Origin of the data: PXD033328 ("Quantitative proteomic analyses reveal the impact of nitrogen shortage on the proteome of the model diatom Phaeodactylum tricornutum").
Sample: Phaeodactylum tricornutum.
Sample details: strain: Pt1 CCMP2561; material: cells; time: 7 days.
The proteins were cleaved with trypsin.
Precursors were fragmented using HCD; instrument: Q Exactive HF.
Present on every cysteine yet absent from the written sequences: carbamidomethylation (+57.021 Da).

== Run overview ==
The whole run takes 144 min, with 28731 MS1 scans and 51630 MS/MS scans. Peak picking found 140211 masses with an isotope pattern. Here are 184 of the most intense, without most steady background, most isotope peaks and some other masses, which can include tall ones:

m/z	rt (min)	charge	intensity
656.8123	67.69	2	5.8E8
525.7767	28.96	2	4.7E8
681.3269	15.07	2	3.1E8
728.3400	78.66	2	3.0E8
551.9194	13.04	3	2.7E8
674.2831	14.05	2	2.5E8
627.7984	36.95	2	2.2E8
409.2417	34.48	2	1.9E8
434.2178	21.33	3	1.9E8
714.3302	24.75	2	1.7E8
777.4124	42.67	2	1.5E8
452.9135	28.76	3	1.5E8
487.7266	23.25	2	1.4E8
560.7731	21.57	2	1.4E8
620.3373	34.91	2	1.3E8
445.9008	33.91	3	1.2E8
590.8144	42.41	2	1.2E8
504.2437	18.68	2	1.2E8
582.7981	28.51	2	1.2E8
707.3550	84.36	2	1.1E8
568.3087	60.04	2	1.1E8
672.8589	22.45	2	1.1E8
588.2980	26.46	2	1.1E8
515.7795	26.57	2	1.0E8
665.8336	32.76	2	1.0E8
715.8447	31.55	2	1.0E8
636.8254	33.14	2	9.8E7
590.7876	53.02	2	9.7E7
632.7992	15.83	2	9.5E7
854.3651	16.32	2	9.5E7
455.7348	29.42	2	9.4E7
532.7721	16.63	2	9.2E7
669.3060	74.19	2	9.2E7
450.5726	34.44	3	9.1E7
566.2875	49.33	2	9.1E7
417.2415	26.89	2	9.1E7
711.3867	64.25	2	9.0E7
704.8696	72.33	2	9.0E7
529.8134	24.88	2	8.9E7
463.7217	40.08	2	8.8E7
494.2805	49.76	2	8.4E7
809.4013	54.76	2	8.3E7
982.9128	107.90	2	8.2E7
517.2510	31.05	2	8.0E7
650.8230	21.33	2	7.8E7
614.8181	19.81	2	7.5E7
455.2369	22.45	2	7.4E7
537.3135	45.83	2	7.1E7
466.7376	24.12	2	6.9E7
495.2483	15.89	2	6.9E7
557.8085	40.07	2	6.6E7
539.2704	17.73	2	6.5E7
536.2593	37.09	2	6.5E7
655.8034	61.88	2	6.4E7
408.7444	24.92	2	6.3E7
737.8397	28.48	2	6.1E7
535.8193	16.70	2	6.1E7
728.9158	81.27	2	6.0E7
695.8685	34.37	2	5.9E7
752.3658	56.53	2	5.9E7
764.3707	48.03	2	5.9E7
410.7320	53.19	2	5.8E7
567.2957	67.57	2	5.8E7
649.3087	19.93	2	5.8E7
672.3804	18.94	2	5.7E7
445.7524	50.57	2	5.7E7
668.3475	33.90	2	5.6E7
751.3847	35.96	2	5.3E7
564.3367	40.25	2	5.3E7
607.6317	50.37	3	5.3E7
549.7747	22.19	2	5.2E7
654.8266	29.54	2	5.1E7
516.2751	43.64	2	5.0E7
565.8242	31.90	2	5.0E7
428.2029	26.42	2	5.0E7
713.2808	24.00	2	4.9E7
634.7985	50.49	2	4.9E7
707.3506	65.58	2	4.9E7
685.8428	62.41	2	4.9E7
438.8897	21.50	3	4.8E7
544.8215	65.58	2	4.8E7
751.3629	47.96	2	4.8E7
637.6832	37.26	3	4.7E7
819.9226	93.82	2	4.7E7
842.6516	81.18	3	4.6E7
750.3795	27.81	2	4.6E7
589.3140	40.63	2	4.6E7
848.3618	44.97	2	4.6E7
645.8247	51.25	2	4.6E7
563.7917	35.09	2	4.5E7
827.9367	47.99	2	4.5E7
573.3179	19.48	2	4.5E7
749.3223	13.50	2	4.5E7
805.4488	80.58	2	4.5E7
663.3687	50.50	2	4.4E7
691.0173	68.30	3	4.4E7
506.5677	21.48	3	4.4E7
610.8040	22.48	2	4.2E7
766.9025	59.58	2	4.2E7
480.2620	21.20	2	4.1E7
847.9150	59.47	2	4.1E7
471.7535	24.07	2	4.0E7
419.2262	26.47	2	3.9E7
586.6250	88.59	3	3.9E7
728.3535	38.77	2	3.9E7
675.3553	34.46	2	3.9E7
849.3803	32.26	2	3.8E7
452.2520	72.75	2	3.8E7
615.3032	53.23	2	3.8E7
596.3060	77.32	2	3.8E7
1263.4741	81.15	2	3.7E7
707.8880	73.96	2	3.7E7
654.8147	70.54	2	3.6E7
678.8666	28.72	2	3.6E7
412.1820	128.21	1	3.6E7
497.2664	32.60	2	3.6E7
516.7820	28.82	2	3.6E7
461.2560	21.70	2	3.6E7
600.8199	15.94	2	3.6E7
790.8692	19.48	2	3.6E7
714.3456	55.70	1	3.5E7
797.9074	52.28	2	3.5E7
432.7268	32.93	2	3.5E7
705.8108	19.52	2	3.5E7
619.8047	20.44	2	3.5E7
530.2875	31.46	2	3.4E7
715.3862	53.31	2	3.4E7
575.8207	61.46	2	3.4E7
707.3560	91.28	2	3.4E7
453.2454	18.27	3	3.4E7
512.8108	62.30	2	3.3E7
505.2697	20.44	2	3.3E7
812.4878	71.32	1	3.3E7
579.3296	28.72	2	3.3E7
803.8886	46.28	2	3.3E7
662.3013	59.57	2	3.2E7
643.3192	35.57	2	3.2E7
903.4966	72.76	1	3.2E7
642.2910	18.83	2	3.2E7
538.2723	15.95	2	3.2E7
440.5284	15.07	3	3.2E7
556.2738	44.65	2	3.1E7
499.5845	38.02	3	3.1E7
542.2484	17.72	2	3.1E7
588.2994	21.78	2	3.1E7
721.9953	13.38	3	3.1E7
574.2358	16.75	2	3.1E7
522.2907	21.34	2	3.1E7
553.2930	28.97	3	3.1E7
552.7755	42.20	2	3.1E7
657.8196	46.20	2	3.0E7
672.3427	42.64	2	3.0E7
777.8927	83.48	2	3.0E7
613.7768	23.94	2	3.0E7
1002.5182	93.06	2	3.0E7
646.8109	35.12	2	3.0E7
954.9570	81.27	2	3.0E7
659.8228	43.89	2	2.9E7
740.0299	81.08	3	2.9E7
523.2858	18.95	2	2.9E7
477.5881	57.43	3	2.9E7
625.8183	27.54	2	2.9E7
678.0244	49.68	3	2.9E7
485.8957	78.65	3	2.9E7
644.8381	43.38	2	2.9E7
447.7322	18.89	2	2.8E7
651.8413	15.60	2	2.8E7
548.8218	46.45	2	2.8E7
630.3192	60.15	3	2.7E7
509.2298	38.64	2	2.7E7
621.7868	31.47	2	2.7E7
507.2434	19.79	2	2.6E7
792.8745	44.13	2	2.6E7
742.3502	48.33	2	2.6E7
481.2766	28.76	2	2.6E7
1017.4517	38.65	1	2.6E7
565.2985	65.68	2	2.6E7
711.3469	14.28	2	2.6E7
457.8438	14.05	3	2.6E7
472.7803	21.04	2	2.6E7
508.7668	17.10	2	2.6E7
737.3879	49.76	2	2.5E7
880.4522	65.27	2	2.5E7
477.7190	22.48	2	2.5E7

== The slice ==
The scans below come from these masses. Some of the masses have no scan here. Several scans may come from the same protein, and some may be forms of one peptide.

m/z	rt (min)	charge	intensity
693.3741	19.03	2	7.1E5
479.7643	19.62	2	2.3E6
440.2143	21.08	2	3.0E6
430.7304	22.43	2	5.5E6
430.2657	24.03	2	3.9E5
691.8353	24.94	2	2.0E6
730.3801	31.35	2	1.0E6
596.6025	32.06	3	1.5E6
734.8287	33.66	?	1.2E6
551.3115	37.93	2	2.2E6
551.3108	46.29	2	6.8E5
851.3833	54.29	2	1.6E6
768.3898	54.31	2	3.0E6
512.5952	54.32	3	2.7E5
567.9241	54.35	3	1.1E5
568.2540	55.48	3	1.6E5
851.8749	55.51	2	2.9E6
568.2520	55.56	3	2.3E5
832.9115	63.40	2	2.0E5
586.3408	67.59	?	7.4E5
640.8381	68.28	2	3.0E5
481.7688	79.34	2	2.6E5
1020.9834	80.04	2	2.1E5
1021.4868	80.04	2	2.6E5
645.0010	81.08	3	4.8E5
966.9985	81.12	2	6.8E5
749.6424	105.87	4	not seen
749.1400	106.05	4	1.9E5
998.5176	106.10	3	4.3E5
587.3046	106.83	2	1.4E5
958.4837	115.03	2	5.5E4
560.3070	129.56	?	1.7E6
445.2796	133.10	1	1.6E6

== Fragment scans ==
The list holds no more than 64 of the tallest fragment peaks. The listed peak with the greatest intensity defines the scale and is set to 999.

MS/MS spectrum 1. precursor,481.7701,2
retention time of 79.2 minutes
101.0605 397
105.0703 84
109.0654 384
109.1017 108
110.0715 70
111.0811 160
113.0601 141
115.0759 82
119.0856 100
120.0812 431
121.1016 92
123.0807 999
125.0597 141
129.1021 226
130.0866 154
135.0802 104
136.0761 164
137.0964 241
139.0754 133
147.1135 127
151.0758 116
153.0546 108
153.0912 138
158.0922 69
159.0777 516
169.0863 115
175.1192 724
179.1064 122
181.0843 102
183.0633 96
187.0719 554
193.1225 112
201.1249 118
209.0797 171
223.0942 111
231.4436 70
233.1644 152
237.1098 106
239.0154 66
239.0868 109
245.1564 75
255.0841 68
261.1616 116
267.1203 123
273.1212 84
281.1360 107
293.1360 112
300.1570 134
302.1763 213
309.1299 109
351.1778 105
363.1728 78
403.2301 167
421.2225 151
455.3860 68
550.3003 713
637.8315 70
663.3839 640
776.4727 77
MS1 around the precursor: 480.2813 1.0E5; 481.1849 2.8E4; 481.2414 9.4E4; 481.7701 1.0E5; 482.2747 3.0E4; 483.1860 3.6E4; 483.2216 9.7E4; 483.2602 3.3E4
Marked peaks: 175.1192 is y1 | 403.2301 is y3 | 550.3003 is y4 | 663.3839 is y5 | 776.4727 is y6 | 187.0719 is b2 | 300.1570 is b3 | 158.0922 is y1-NH3 | 273.1212 is y2-NH3 | 159.0777 is a2 | 120.0812 is imm(F)
Putative peptide: DALLFLDR (confidence 0.99)

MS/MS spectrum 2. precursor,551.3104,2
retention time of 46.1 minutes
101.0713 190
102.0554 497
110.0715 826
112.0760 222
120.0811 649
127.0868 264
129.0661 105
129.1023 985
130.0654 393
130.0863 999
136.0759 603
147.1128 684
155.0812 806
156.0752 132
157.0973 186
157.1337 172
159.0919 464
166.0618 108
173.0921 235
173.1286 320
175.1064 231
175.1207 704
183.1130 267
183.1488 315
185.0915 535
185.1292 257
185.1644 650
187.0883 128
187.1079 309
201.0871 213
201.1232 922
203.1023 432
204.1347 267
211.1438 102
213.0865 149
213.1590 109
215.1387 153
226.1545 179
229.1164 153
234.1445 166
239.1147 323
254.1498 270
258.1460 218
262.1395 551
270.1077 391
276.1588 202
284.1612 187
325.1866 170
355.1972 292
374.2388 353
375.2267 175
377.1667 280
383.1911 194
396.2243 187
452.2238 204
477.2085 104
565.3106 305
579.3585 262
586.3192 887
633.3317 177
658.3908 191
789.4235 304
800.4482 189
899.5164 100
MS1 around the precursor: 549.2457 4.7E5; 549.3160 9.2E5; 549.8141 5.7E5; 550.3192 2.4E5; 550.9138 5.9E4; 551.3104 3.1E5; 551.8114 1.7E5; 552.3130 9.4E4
Marked peaks: 147.1128 is y1 | 204.1347 is y2 | 374.2388 is y4 | 586.3192 is y6 | 800.4482 is y8 | 899.5164 is y9 | 203.1023 is b2 | 129.1023 is y1-H2O | 130.0863 is y1-NH3 | 187.1079 is y2-NH3 | 185.0915 is b2-H2O | 284.1612 is b3-H2O | 175.1064 is a2 | 270.1077 is internal PN[+0.9840]G | 383.1911 is internal LPN[+0.9840]G
Putative peptide: TTVTLPN[+0.9840]GIGK (confidence 0.98)

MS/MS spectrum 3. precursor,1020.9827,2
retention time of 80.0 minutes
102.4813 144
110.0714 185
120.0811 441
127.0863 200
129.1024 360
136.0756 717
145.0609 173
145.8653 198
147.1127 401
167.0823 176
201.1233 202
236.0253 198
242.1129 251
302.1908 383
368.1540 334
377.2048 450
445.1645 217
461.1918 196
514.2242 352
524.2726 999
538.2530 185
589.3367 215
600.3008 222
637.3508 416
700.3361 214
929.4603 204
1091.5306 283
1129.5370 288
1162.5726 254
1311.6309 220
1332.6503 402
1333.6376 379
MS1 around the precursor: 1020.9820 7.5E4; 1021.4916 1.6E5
Marked peaks: 147.1127 is y1 | 377.2048 is y3 | 524.2726 is y4 | 637.3508 is y5 | 1091.5306 is y9 | 1162.5726 is y10 | 129.1024 is y1-H2O | 1332.6503 is y12-CH4SO | 514.2242 is b7-H2O | 145.0609 is internal GS | 201.1233 is internal LS | 120.0811 is imm(F) | 136.0756 is imm(Y)
Putative peptide: AGSGSATLSM[+15.9949]AYAGYLFTEK (confidence 0.90)

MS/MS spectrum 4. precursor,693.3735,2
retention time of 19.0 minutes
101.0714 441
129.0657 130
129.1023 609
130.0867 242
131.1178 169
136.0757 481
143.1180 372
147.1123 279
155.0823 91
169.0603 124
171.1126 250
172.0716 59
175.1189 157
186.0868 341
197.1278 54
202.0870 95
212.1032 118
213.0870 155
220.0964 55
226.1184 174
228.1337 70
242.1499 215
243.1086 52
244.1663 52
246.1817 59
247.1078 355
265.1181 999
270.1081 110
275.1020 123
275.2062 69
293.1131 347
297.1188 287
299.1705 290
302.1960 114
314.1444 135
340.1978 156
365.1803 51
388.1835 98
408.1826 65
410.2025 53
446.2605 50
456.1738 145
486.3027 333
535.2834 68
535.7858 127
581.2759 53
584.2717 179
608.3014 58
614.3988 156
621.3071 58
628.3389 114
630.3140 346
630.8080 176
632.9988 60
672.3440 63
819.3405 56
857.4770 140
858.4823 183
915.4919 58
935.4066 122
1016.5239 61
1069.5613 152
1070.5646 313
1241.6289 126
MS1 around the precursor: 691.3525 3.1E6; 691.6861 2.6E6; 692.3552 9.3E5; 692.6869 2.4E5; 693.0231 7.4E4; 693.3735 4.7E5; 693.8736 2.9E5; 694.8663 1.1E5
Marked peaks: 147.1123 is y1 | 246.1817 is y2 | 446.2605 is y4 | 915.4919 is y8 | 1016.5239 is y9 | 171.1126 is b2 | 299.1705 is b3 | 129.1023 is y1-H2O | 130.0867 is y1-NH3 | 1069.5613 is y10-H2O | 1070.5646 is y10-NH3 | 535.2834 is y10-H2O²⁺ | 535.7858 is y10-NH3²⁺ | 143.1180 is a2 | 101.0714 is imm(Q)
Putative peptide: AVQATNQNLEAVK (confidence 0.99)

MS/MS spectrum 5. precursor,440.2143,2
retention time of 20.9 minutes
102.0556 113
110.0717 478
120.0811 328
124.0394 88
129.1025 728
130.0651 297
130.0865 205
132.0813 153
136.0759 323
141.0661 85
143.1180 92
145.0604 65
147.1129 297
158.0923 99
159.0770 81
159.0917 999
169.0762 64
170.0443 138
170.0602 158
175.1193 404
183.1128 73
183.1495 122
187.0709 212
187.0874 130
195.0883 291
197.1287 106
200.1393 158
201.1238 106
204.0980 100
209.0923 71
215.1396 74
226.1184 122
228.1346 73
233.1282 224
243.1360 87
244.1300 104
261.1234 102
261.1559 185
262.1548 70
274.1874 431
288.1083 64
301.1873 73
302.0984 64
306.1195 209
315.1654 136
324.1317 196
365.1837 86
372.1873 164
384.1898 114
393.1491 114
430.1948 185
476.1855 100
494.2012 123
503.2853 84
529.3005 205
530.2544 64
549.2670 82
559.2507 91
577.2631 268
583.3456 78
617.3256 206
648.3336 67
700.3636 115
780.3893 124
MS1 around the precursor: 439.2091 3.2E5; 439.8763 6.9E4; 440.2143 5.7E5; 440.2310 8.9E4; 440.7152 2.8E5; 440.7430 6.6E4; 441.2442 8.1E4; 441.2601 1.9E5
Marked peaks: 204.0980 is y2 | 315.1654 is b3 | 430.1948 is b4 | 577.2631 is b5 | 187.0709 is y2-NH3 | 559.2507 is b5-H2O | 549.2670 is a5 | 102.0556 is imm(E) | 120.0811 is imm(F)
Putative peptide: KGEDFVNA (confidence 0.90)

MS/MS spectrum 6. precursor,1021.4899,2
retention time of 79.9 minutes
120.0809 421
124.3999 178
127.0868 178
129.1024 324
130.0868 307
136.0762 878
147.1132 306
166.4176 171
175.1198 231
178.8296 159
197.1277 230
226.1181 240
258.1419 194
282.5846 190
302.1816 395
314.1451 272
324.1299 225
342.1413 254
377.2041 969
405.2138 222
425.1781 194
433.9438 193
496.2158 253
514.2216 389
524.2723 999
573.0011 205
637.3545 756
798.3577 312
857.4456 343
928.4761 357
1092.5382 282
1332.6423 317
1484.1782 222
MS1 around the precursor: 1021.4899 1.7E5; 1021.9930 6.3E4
Marked peaks: 147.1132 is y1 | 377.2041 is y3 | 524.2723 is y4 | 637.3545 is y5 | 857.4456 is y7 | 928.4761 is y8 | 129.1024 is y1-H2O | 130.0868 is y1-NH3 | 258.1419 is y2-H2O | 1332.6423 is y12-CH4SO | 342.1413 is b5-H2O | 514.2216 is b7-H2O | 405.2138 is internal AGYL | 120.0809 is imm(F) | 136.0762 is imm(Y)
Putative peptide: AGSGSATLSM[+15.9949]AYAGYLFTEK picked at isotope +1 (confidence 0.90)

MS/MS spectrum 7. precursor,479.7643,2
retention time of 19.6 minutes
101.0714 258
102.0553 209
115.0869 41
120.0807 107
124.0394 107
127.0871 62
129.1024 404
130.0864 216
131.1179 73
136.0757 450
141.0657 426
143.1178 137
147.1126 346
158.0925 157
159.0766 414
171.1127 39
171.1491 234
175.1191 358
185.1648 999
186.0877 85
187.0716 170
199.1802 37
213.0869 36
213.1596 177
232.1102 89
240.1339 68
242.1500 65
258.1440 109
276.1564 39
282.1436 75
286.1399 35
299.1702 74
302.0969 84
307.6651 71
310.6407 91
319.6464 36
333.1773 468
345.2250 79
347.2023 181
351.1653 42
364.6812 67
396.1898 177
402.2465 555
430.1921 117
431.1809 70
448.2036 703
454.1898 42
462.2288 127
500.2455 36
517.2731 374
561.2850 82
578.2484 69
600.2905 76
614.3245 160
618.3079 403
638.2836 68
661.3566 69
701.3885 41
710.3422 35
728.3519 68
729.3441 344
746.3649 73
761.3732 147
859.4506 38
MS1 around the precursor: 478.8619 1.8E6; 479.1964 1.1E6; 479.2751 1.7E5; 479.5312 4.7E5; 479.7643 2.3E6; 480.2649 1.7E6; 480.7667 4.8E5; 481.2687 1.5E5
Marked peaks: 147.1126 is y1 | 276.1564 is y2 | 333.1773 is y3 | 448.2036 is y4 | 561.2850 is y5 | 618.3079 is y6 | 746.3649 is y7 | 859.4506 is y8 | 213.1596 is b2 | 129.1024 is y1-H2O | 130.0864 is y1-NH3 | 258.1440 is y2-H2O | 430.1921 is y4-H2O | 431.1809 is y4-NH3 | 728.3519 is y7-H2O | 729.3441 is y7-NH3 | 364.6812 is y7-H2O²⁺ | 185.1648 is a2 | 286.1399 is internal GLN[+0.9840] | 299.1702 is internal LQG | 302.0969 is internal N[+0.9840]GE | 101.0714 is imm(Q) | 102.0553 is imm(E)
Putative peptide: VLQGLN[+0.9840]GEK (confidence 0.99)

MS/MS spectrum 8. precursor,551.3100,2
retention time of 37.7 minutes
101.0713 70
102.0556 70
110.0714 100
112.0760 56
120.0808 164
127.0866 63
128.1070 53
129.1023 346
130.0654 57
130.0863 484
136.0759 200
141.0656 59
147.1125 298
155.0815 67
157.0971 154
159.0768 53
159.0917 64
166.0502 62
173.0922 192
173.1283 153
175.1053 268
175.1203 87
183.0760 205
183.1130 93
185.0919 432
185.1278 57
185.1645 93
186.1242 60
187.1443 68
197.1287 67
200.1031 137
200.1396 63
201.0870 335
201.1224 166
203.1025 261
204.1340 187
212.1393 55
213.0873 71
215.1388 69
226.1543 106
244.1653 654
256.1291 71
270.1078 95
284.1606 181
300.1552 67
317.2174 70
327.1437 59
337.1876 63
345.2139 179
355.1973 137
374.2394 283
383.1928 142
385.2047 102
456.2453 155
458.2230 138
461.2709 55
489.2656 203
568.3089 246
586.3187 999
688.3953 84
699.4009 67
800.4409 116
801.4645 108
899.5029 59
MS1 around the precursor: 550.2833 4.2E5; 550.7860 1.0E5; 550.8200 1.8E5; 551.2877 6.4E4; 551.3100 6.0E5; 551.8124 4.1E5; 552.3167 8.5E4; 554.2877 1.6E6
The same precursor as scan 2, but 8 min earlier. Recurring here: scan 2's b2, y1, y2, y4 and y6.
Marked peaks: 147.1125 is y1 | 204.1340 is y2 | 317.2174 is y3 | 374.2394 is y4 | 489.2656 is y5 | 586.3187 is y6 | 699.4009 is y7 | 203.1025 is b2 | 129.1023 is y1-H2O | 130.0863 is y1-NH3 | 186.1242 is y2-H2O | 185.0919 is b2-H2O | 284.1606 is b3-H2O | 385.2047 is b4-H2O | 175.1053 is a2 | 173.1283 is internal TV-CO | 183.1130 is internal TV-H2O | 187.1443 is internal TL-CO | 197.1287 is internal TL-H2O | 201.1224 is internal TV | 213.0873 is internal PN[+0.9840] | 215.1388 is internal TL | 270.1078 is internal PN[+0.9840]G | 383.1928 is internal LPN[+0.9840]G
Putative peptide: TTVTLPN[+0.9840]GIGK (confidence 0.99)

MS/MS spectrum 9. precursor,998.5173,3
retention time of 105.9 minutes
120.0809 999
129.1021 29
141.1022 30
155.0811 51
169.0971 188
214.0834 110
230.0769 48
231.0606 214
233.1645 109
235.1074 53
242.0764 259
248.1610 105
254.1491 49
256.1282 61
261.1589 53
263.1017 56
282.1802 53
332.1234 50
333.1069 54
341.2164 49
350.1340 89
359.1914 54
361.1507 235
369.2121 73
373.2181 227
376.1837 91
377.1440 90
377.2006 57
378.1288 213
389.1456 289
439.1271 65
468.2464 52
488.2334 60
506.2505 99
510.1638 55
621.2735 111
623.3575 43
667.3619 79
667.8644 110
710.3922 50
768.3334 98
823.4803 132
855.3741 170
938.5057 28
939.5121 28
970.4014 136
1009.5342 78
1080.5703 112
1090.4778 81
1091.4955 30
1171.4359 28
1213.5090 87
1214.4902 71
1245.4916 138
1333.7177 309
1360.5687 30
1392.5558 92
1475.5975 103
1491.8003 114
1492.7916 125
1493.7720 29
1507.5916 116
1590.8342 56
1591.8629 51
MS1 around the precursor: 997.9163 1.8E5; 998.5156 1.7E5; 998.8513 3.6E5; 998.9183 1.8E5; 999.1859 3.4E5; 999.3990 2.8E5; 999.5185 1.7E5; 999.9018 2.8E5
Marked peaks: 373.2181 is y3 | 623.3575 is y5 | 710.3922 is y6 | 823.4803 is y7 | 938.5057 is y8 | 1009.5342 is y9 | 1080.5703 is y10 | 1333.7177 is y13 | 667.3619 is y13²⁺ | 1491.8003 is y15 | 1590.8342 is y16 | 369.2121 is b4 | 341.2164 is a4 | 667.8644 is y13²⁺ iso1 | 939.5121 is y8 iso1 | 1492.7916 is y15 iso1
Putative peptide: LSPAIGELACYDIVGTPGVAADLSHIPTR (confidence 0.90)

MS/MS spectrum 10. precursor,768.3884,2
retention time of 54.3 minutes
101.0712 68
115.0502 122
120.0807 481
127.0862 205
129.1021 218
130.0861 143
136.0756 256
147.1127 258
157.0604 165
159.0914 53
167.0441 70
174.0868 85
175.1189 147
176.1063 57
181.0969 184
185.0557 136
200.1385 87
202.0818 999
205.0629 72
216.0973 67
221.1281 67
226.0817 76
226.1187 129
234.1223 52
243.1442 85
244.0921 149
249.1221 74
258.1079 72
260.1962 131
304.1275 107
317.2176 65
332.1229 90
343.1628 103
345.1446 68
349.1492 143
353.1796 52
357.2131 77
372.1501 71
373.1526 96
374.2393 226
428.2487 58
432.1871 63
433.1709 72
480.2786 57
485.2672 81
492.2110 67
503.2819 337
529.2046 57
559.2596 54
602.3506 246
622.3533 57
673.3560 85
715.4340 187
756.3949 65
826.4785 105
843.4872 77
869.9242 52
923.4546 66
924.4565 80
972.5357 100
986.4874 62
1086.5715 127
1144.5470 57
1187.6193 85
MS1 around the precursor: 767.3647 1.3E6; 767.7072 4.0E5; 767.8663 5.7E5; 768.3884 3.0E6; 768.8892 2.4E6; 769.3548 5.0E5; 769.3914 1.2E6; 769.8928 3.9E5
Marked peaks: 147.1127 is y1 | 260.1962 is y2 | 374.2393 is y3 | 503.2819 is y4 | 602.3506 is y5 | 715.4340 is y6 | 843.4872 is y7 | 972.5357 is y8 | 1086.5715 is y9 | 1187.6193 is y10 | 202.0818 is b2 | 349.1492 is b3 | 129.1021 is y1-H2O | 130.0861 is y1-NH3 | 357.2131 is y3-NH3 | 485.2672 is y4-H2O | 185.0557 is b2-NH3 | 332.1229 is b3-NH3 | 432.1871 is b4-H2O | 433.1709 is b4-NH3 | 174.0868 is a2 | 216.0973 is internal TN | 221.1281 is internal FT-CO | 226.0817 is internal NE-H2O | 244.0921 is internal NE | 249.1221 is internal FT | 258.1079 is internal EQ | 343.1628 is internal VEN | 372.1501 is internal NEQ | 492.2110 is internal FTNE | 101.0712 is imm(Q) | 120.0807 is imm(F)
Putative peptide: SNFTNEQLVENLK (confidence 0.99)

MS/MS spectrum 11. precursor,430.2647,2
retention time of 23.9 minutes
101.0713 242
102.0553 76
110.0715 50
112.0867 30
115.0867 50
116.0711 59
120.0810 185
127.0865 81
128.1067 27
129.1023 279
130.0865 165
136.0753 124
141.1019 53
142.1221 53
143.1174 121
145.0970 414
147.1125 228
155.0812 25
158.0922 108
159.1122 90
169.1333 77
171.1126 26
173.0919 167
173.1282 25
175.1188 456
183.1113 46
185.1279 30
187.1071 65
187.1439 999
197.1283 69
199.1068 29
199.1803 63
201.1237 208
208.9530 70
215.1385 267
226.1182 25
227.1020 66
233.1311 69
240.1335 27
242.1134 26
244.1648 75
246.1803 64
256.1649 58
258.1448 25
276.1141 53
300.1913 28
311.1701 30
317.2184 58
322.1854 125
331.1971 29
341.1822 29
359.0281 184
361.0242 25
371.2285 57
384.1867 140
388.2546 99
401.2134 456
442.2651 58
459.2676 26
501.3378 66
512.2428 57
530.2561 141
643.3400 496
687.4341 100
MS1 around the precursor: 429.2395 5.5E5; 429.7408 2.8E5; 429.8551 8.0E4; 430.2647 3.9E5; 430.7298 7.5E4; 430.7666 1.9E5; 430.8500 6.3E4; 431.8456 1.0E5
Marked peaks: 147.1125 is y1 | 246.1803 is y2 | 317.2184 is y3 | 388.2546 is y4 | 501.3378 is y5 | 687.4341 is y7 | 173.0919 is b2 | 129.1023 is y1-H2O | 130.0865 is y1-NH3 | 300.1913 is y3-NH3 | 371.2285 is y4-NH3 | 155.0812 is b2-H2O | 242.1134 is b3-H2O | 341.1822 is b4-H2O | 145.0970 is a2
Putative peptide: TASVIAAVK (confidence 0.99)

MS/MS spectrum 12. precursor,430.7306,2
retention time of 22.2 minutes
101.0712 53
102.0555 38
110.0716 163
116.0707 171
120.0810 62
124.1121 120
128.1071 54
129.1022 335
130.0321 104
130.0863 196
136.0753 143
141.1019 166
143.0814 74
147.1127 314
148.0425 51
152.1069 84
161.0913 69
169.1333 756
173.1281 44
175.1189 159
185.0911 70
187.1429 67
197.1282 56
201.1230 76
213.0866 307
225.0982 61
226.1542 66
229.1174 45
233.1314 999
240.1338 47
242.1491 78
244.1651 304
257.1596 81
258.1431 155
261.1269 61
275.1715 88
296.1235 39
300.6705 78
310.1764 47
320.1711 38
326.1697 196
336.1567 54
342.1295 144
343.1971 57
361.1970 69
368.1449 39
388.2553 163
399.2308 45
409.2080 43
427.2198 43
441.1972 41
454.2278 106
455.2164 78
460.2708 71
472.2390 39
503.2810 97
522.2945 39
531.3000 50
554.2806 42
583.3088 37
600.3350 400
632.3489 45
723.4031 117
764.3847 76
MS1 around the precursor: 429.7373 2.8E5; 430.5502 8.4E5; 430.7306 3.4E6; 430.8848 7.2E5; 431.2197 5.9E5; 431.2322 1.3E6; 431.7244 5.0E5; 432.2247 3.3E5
Marked peaks: 147.1127 is y1 | 275.1715 is y2 | 388.2553 is y3 | 503.2810 is y4 | 600.3350 is y5 | 300.6705 is y5²⁺ | 261.1269 is b2 | 129.1022 is y1-H2O | 130.0863 is y1-NH3 | 257.1596 is y2-H2O | 258.1431 is y2-NH3 | 583.3088 is y5-NH3 | 197.1282 is b2-CH4SO | 409.2080 is b4-CH4SO | 522.2945 is b5-CH4SO | 233.1314 is a2 | 326.1697 is internal IPD | 454.2278 is internal PDLQ | 101.0712 is imm(Q)
Putative peptide: M[+15.9949]IPDLQK (confidence 0.99)

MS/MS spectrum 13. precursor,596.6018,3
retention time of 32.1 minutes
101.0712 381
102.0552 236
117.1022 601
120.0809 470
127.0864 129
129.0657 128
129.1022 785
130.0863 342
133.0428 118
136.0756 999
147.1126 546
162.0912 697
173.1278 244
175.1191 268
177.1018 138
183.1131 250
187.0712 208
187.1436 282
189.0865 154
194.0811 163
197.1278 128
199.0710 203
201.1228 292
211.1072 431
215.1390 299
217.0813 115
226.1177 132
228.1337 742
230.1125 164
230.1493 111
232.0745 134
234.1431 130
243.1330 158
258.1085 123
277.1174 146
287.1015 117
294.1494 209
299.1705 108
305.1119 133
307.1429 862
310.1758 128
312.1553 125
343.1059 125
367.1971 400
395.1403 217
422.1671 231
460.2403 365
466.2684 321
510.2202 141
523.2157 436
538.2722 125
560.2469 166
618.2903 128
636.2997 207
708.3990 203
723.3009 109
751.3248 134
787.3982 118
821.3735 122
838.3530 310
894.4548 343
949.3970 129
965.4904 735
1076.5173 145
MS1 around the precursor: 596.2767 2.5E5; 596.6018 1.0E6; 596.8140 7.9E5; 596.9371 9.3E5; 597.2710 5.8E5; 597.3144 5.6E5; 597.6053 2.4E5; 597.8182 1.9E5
Marked peaks: 147.1126 is y1 | 307.1429 is y2 | 422.1671 is y3 | 523.2157 is y4 | 636.2997 is y5 | 751.3248 is y6 | 838.3530 is y7 | 201.1228 is b2 | 560.2469 is b5 | 723.3009 is b6 | 129.1022 is y1-H2O | 130.0863 is y1-NH3 | 618.2903 is y5-H2O | 949.3970 is y8-NH3 | 183.1131 is b2-H2O | 312.1553 is b3-NH3 | 173.1278 is a2 | 101.0712 is imm(Q) | 133.0428 is imm(C(cam)) | 136.0756 is imm(Y)
Putative peptide: VTQCAYVQSDLTDCK (confidence 0.99)
Probably co-isolated: VQAGEIEVGYK, charge 2, m/z 596.81; its peaks: 228.1337 is b2 | 299.1705 is b3 | 310.1758 is y2 | 367.1971 is y3 | 894.4548 is y8 | 965.4904 is y9

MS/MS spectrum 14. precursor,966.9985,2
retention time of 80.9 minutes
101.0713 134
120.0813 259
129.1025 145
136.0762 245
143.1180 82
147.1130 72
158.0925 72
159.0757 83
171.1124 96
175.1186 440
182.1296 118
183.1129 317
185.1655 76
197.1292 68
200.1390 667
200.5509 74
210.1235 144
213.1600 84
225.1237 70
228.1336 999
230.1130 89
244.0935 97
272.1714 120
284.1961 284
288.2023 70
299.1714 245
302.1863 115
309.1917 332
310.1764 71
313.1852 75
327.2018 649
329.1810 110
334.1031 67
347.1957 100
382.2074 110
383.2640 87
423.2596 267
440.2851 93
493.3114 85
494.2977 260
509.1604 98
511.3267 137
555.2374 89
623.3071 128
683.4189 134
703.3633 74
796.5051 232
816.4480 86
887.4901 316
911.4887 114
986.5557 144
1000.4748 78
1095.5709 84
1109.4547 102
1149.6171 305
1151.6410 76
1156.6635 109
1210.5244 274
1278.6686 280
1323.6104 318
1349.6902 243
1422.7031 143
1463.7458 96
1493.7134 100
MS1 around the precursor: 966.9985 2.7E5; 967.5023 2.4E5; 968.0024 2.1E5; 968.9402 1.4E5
Marked peaks: 147.1130 is y1 | 347.1957 is y3 | 623.3071 is y5 | 1109.4547 is y9 | 555.2374 is y9²⁺ | 1210.5244 is y10 | 1323.6104 is y11 | 1422.7031 is y12 | 1493.7134 is y13 | 228.1336 is b2 | 327.2018 is b3 | 440.2851 is b4 | 511.3267 is b5 | 129.1025 is y1-H2O | 329.1810 is y3-H2O | 210.1235 is b2-H2O | 309.1917 is b3-H2O | 310.1764 is b3-NH3 | 423.2596 is b4-NH3 | 493.3114 is b5-H2O | 494.2977 is b5-NH3 | 101.0713 is a1 | 200.1390 is a2 | 143.1180 is internal AV-CO | 171.1124 is internal AV | 185.1655 is internal VI-CO | 213.1600 is internal VI | 244.0935 is internal NE | 284.1961 is internal VIA | 383.2640 is internal VVIA | 120.0813 is imm(F)
Putative peptide: QVVIAVLTNEENFEEAK (confidence 0.99)

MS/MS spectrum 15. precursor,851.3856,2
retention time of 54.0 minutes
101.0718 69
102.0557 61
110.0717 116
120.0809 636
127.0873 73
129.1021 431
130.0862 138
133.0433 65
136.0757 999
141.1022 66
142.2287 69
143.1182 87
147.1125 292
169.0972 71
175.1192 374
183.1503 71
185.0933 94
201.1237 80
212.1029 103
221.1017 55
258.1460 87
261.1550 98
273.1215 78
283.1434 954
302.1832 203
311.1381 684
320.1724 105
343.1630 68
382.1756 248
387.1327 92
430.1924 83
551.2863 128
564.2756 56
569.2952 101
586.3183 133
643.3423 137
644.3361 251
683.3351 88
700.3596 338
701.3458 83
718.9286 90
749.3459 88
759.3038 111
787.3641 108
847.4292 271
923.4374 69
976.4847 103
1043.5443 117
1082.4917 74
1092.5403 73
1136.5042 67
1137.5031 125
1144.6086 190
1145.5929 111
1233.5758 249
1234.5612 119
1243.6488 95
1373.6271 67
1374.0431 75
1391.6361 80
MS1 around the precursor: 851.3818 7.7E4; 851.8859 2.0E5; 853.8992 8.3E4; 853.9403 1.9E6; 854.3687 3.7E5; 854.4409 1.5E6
Marked peaks: 147.1125 is y1 | 643.3423 is y6 | 700.3596 is y7 | 847.4292 is y8 | 976.4847 is y9 | 1136.5042 is y10 | 1233.5758 is y11 | 1391.6361 is y13 | 311.1381 is b2 | 382.1756 is b3 | 129.1021 is y1-H2O | 130.0862 is y1-NH3 | 258.1460 is y2-H2O | 683.3351 is y7-NH3 | 1373.6271 is y13-H2O | 283.1434 is a2 | 185.0933 is internal SP | 212.1029 is internal PN | 387.1327 is internal PCE | 102.0557 is imm(E) | 120.0809 is imm(F) | 133.0433 is imm(C(cam)) | 136.0757 is imm(Y)
Putative peptide: YFASPCEFGPNGVEK (confidence 0.99)

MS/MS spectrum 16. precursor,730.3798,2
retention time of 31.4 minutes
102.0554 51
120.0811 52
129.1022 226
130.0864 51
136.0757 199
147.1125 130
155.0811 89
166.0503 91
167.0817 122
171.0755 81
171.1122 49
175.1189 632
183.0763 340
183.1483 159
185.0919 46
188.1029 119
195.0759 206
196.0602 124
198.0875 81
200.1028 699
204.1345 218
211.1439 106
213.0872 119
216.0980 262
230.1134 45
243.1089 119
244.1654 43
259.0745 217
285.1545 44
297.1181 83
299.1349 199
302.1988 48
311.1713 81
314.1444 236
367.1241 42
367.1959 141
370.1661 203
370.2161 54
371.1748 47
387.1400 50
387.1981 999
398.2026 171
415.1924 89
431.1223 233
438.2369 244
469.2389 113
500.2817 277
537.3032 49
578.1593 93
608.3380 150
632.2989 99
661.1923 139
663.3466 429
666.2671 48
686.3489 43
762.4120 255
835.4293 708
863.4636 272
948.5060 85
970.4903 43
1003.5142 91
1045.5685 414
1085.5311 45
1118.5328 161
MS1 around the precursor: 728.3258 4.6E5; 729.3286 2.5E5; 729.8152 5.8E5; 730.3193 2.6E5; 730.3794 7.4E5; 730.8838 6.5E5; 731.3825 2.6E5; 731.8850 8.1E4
Marked peaks: 147.1125 is y1 | 204.1345 is y2 | 367.1959 is y3 | 438.2369 is y4 | 537.3032 is y5 | 835.4293 is y8 | 948.5060 is y9 | 1045.5685 is y10 | 200.1028 is b2 | 314.1444 is b3 | 415.1924 is b4 | 129.1022 is y1-H2O | 130.0864 is y1-NH3 | 686.3489 is y13-NH3²⁺ | 183.0763 is b2-NH3 | 297.1181 is b3-NH3 | 387.1981 is a4 | 285.1545 is internal NVA | 299.1349 is internal PSN | 398.2026 is internal PSNV | 469.2389 is internal PSNVA | 608.3380 is internal PLPSNV | 632.2989 is internal PSNVAY | 136.0757 is imm(Y)
Putative peptide: AQNTPLPSNVAYGK (confidence 0.99)

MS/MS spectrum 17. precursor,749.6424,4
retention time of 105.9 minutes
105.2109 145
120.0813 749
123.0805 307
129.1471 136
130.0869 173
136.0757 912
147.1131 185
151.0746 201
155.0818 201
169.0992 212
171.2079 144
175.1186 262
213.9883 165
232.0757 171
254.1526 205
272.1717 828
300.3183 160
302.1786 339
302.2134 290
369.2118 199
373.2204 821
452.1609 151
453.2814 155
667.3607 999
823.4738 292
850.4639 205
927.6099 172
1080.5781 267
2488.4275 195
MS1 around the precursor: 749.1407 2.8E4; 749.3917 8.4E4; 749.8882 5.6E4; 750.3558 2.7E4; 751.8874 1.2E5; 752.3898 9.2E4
Marked peaks: 175.1186 is y1 | 373.2204 is y3 | 823.4738 is y7 | 1080.5781 is y10 | 667.3607 is y13²⁺ | 369.2118 is b4 | 155.0818 is internal PG | 232.0757 is internal AC | 136.0757 is imm(Y)
Putative peptide: LSPAIGELACYDIVGTPGVAADLSHIPTR picked at isotope +2 (confidence 0.60)

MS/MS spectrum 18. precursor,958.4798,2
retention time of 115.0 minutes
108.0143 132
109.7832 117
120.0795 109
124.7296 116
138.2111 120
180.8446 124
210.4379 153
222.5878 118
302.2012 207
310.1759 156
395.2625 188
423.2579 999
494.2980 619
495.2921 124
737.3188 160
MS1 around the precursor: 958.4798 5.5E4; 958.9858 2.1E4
Marked peaks: 310.1759 is b3 | 423.2579 is b4 | 494.2980 is b5 | 395.2625 is a4 | 120.0795 is imm(F)
Putative peptide: [-17.0265]-QVVIAVLTNEENFEEAK (confidence 0.60)

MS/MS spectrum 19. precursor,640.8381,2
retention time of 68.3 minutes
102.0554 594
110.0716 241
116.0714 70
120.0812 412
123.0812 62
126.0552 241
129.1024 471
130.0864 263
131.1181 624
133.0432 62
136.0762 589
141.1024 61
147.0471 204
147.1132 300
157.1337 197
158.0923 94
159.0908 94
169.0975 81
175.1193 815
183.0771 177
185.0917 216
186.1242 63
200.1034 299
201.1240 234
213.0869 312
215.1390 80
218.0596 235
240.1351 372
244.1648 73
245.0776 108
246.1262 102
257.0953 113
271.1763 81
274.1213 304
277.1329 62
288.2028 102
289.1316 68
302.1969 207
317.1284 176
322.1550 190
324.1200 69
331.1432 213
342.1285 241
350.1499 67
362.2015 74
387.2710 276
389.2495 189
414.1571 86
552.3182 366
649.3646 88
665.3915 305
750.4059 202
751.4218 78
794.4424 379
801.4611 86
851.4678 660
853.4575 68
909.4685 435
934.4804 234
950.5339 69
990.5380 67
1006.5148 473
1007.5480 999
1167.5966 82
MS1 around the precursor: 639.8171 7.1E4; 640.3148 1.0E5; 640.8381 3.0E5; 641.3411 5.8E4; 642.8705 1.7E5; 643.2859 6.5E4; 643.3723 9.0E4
Marked peaks: 175.1193 is y1 | 288.2028 is y2 | 387.2710 is y3 | 649.3646 is y5 | 750.4059 is y6 | 851.4678 is y7 | 950.5339 is y8 | 1007.5480 is y9 | 1167.5966 is y10 | 274.1213 is b2 | 331.1432 is b3 | 158.0923 is y1-NH3 | 271.1763 is y2-NH3 | 990.5380 is y9-NH3 | 246.1262 is a2 | 317.1284 is internal CGV | 120.0812 is imm(F) | 133.0432 is imm(C(cam))
Putative peptide: LCGVTTFDVIR (confidence 0.99)

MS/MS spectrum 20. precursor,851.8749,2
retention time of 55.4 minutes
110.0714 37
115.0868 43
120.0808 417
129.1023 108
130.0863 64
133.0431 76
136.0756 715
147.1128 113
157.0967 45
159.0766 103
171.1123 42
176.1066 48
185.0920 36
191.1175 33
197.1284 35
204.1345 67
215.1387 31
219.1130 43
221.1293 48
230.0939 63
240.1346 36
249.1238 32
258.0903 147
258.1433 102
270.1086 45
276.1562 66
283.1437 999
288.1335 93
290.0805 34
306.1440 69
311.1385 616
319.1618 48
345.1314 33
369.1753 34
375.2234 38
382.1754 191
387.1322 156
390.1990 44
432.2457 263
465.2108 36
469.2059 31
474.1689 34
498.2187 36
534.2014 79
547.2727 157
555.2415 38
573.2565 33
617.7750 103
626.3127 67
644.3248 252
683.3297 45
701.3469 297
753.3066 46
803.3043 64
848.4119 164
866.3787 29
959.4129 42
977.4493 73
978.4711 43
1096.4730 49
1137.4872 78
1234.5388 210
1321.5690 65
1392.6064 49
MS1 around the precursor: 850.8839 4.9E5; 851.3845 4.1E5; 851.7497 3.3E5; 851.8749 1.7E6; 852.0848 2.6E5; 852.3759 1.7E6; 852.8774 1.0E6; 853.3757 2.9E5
Compared with scan 15, this peptide measures about 0.98 Da heavier. Recurring here: scan 15's b2, b3 and y1. Shifted by that mass: scan 15's y6 to 644.3248, y7 to 701.3469, y8 to 848.4119, y9 to 977.4493, y10 to 1137.4872.
Marked peaks: 147.1128 is y1 | 276.1562 is y2 | 375.2234 is y3 | 432.2457 is y4 | 547.2727 is y5 | 644.3248 is y6 | 701.3469 is y7 | 848.4119 is y8 | 977.4493 is y9 | 1137.4872 is y10 | 1234.5388 is y11 | 617.7750 is y11²⁺ | 1321.5690 is y12 | 1392.6064 is y13 | 311.1385 is b2 | 382.1754 is b3 | 469.2059 is b4 | 129.1023 is y1-H2O | 130.0863 is y1-NH3 | 258.1433 is y2-H2O | 626.3127 is y6-H2O | 683.3297 is y7-H2O | 283.1437 is a2 | 157.0967 is internal GV | 159.0766 is internal AS | 185.0920 is internal SP | 191.1175 is internal FA-CO | 219.1130 is internal FA | 230.0939 is internal PC-CO | 258.0903 is internal PC | 270.1086 is internal GPN[+0.9840] | 288.1335 is internal FAS-H2O | 290.0805 is internal CE | 306.1440 is internal FAS | 369.1753 is internal PN[+0.9840]GV | 387.1322 is internal PCE | 498.2187 is internal PN[+0.9840]GVE | 534.2014 is internal PCEF | 120.0808 is imm(F) | 133.0431 is imm(C(cam)) | 136.0756 is imm(Y)
Putative peptide: YFASPCEFGPN[+0.9840]GVEK (confidence 0.99)

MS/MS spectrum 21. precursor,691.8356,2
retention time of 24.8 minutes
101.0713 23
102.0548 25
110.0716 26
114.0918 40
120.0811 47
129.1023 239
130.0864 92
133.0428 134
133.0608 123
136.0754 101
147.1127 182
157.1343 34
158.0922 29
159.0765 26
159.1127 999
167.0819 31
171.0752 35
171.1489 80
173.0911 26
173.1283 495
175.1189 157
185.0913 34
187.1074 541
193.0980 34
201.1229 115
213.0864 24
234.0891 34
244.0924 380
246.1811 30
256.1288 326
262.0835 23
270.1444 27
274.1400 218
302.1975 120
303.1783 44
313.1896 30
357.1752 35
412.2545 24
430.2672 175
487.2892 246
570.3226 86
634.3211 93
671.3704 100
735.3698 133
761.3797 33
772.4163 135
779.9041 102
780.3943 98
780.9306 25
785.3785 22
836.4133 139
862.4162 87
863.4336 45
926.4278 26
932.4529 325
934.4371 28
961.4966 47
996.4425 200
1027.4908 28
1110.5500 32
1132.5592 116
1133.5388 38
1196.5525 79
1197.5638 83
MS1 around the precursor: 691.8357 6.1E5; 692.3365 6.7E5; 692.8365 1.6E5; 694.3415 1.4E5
Marked peaks: 147.1127 is y1 | 246.1811 is y2 | 430.2672 is y4 | 487.2892 is y5 | 634.3211 is y6 | 735.3698 is y7 | 836.4133 is y8 | 996.4425 is y9 | 1196.5525 is y11 | 187.1074 is b2 | 274.1400 is b3 | 129.1023 is y1-H2O | 130.0864 is y1-NH3 | 412.2545 is y4-H2O | 570.3226 is y6-CH4SO | 671.3704 is y7-CH4SO | 772.4163 is y8-CH4SO | 932.4529 is y9-CH4SO | 1132.5592 is y11-CH4SO | 256.1288 is b3-H2O | 159.1127 is a2 | 167.0819 is internal PS-H2O | 173.1283 is internal SI-CO | 185.0913 is internal PS | 201.1229 is internal SI | 234.0891 is internal CT-CO | 262.0835 is internal CT | 133.0428 is imm(C(cam)) | 1197.5638 is y11 iso1
Putative peptide: SVSICTTM[+15.9949]GPSVK (confidence 0.99)

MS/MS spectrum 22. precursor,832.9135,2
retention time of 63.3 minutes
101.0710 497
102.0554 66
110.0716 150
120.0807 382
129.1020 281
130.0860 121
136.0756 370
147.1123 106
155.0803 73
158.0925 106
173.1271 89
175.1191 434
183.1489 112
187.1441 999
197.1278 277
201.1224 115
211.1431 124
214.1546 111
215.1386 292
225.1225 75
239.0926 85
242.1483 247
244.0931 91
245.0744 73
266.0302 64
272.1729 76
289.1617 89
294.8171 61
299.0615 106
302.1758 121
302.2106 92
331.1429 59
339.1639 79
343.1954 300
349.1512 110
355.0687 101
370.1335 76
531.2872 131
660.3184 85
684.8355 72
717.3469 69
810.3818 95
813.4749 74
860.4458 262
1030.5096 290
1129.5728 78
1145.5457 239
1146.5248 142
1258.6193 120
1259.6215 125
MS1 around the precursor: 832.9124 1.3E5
Marked peaks: 175.1191 is y1 | 289.1617 is y2 | 531.2872 is y4 | 860.4458 is y7 | 215.1386 is b2 | 343.1954 is b3 | 158.0925 is y1-NH3 | 1030.5096 is y9-CH4SO | 1145.5457 is y10-CH4SO | 1258.6193 is y11-CH4SO | 197.1278 is b2-H2O | 187.1441 is a2 | 101.0710 is imm(Q) | 102.0554 is imm(E) | 1259.6215 is y11-CH4SO iso1
Putative peptide: TIQLDSM[+15.9949]SLEELNR (confidence 0.99)

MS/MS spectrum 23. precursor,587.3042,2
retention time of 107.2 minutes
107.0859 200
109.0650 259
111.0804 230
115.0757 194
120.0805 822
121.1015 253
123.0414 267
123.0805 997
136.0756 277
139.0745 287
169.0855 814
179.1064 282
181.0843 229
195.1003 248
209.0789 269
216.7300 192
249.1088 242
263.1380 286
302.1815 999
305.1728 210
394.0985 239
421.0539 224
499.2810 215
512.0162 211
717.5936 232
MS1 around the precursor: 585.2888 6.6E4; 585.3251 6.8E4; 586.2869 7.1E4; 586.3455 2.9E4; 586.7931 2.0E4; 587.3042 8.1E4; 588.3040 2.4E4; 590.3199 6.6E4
Marked peaks: -
Putative peptide: unidentified

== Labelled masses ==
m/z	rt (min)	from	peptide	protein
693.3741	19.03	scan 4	AVQATNQNLEAVK	Prefoldin subunit 5 (A0A8J9SGY5)
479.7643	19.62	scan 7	VLQGLN[+0.9840]GEK	MDH
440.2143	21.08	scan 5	KGEDFVNA	MDH
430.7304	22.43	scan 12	M[+15.9949]IPDLQK	MDH
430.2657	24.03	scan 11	TASVIAAVK	Malate dehydrogenase (A0A8J9S640)
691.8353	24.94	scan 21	SVSICTTM[+15.9949]GPSVK	rpl1
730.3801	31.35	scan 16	AQNTPLPSNVAYGK	Malate dehydrogenase (A0A8J9S640)
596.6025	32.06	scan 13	VTQCAYVQSDLTDCK	MDH
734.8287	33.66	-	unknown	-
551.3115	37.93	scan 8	TTVTLPN[+0.9840]GIGK	rpl1
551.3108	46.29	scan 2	TTVTLPN[+0.9840]GIGK	rpl1
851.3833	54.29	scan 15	YFASPCEFGPNGVEK	MDH
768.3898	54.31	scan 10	SNFTNEQLVENLK	rpl1
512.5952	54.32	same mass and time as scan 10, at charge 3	SNFTNEQLVENLK	rpl1
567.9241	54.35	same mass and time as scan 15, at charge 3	YFASPCEFGPNGVEK	MDH
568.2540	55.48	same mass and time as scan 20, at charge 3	YFASPCEFGPN[+0.9840]GVEK	MDH
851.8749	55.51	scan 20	YFASPCEFGPN[+0.9840]GVEK	MDH
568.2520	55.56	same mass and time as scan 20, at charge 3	YFASPCEFGPN[+0.9840]GVEK	MDH
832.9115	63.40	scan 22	TIQLDSM[+15.9949]SLEELNR	Prefoldin subunit 5 (A0A8J9SGY5)
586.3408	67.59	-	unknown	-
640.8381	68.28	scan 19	LCGVTTFDVIR	MDH
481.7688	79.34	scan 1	DALLFLDR	Prefoldin subunit 5 (A0A8J9SGY5)
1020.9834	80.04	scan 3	AGSGSATLSM[+15.9949]AYAGYLFTEK	MDH
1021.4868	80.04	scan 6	AGSGSATLSM[+15.9949]AYAGYLFTEK picked at isotope +1	MDH
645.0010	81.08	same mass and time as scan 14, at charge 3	QVVIAVLTNEENFEEAK	rpl1
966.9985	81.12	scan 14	QVVIAVLTNEENFEEAK	rpl1
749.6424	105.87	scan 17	LSPAIGELACYDIVGTPGVAADLSHIPTR picked at isotope +2 (uncertain)	MDH, if the peptide is right
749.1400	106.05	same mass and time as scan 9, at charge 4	LSPAIGELACYDIVGTPGVAADLSHIPTR	MDH
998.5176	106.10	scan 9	LSPAIGELACYDIVGTPGVAADLSHIPTR	MDH
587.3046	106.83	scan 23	unknown	-
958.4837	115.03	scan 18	[-17.0265]-QVVIAVLTNEENFEEAK (uncertain)	rpl1, if the peptide is right
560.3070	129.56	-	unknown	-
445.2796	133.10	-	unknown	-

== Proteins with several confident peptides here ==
- Scans 1, 4 and 22: 3 peptides of Prefoldin subunit 5 (PTTT1_LOCUS51950, A0A8J9SGY5). These scans cover residues 14-27, 108-115 and 130-142 of its 149 residues.
- Scans 2, 8, 10, 14 and 21: 4 peptides of Large ribosomal subunit protein uL1c (rpl1, A0T0C1). These scans cover residues 61-88, 178-190 and 211-223 of its 230 residues. Scan 18 may belong here too.
- Scans 3, 5, 6, 7, 9, 12, 13, 15, 19 and 20: 8 peptides of malate dehydrogenase (MDH, B7GEG9). These scans cover residues 48-76, 177-187, 252-310, 328-334 and 338-345 of its 345 residues. Scan 17 may belong here too.
- Scans 11 and 16: 2 peptides of Malate dehydrogenase (PTTT1_LOCUS14472, A0A8J9S640). These scans cover residues 18-31 and 108-116 of its 162 residues.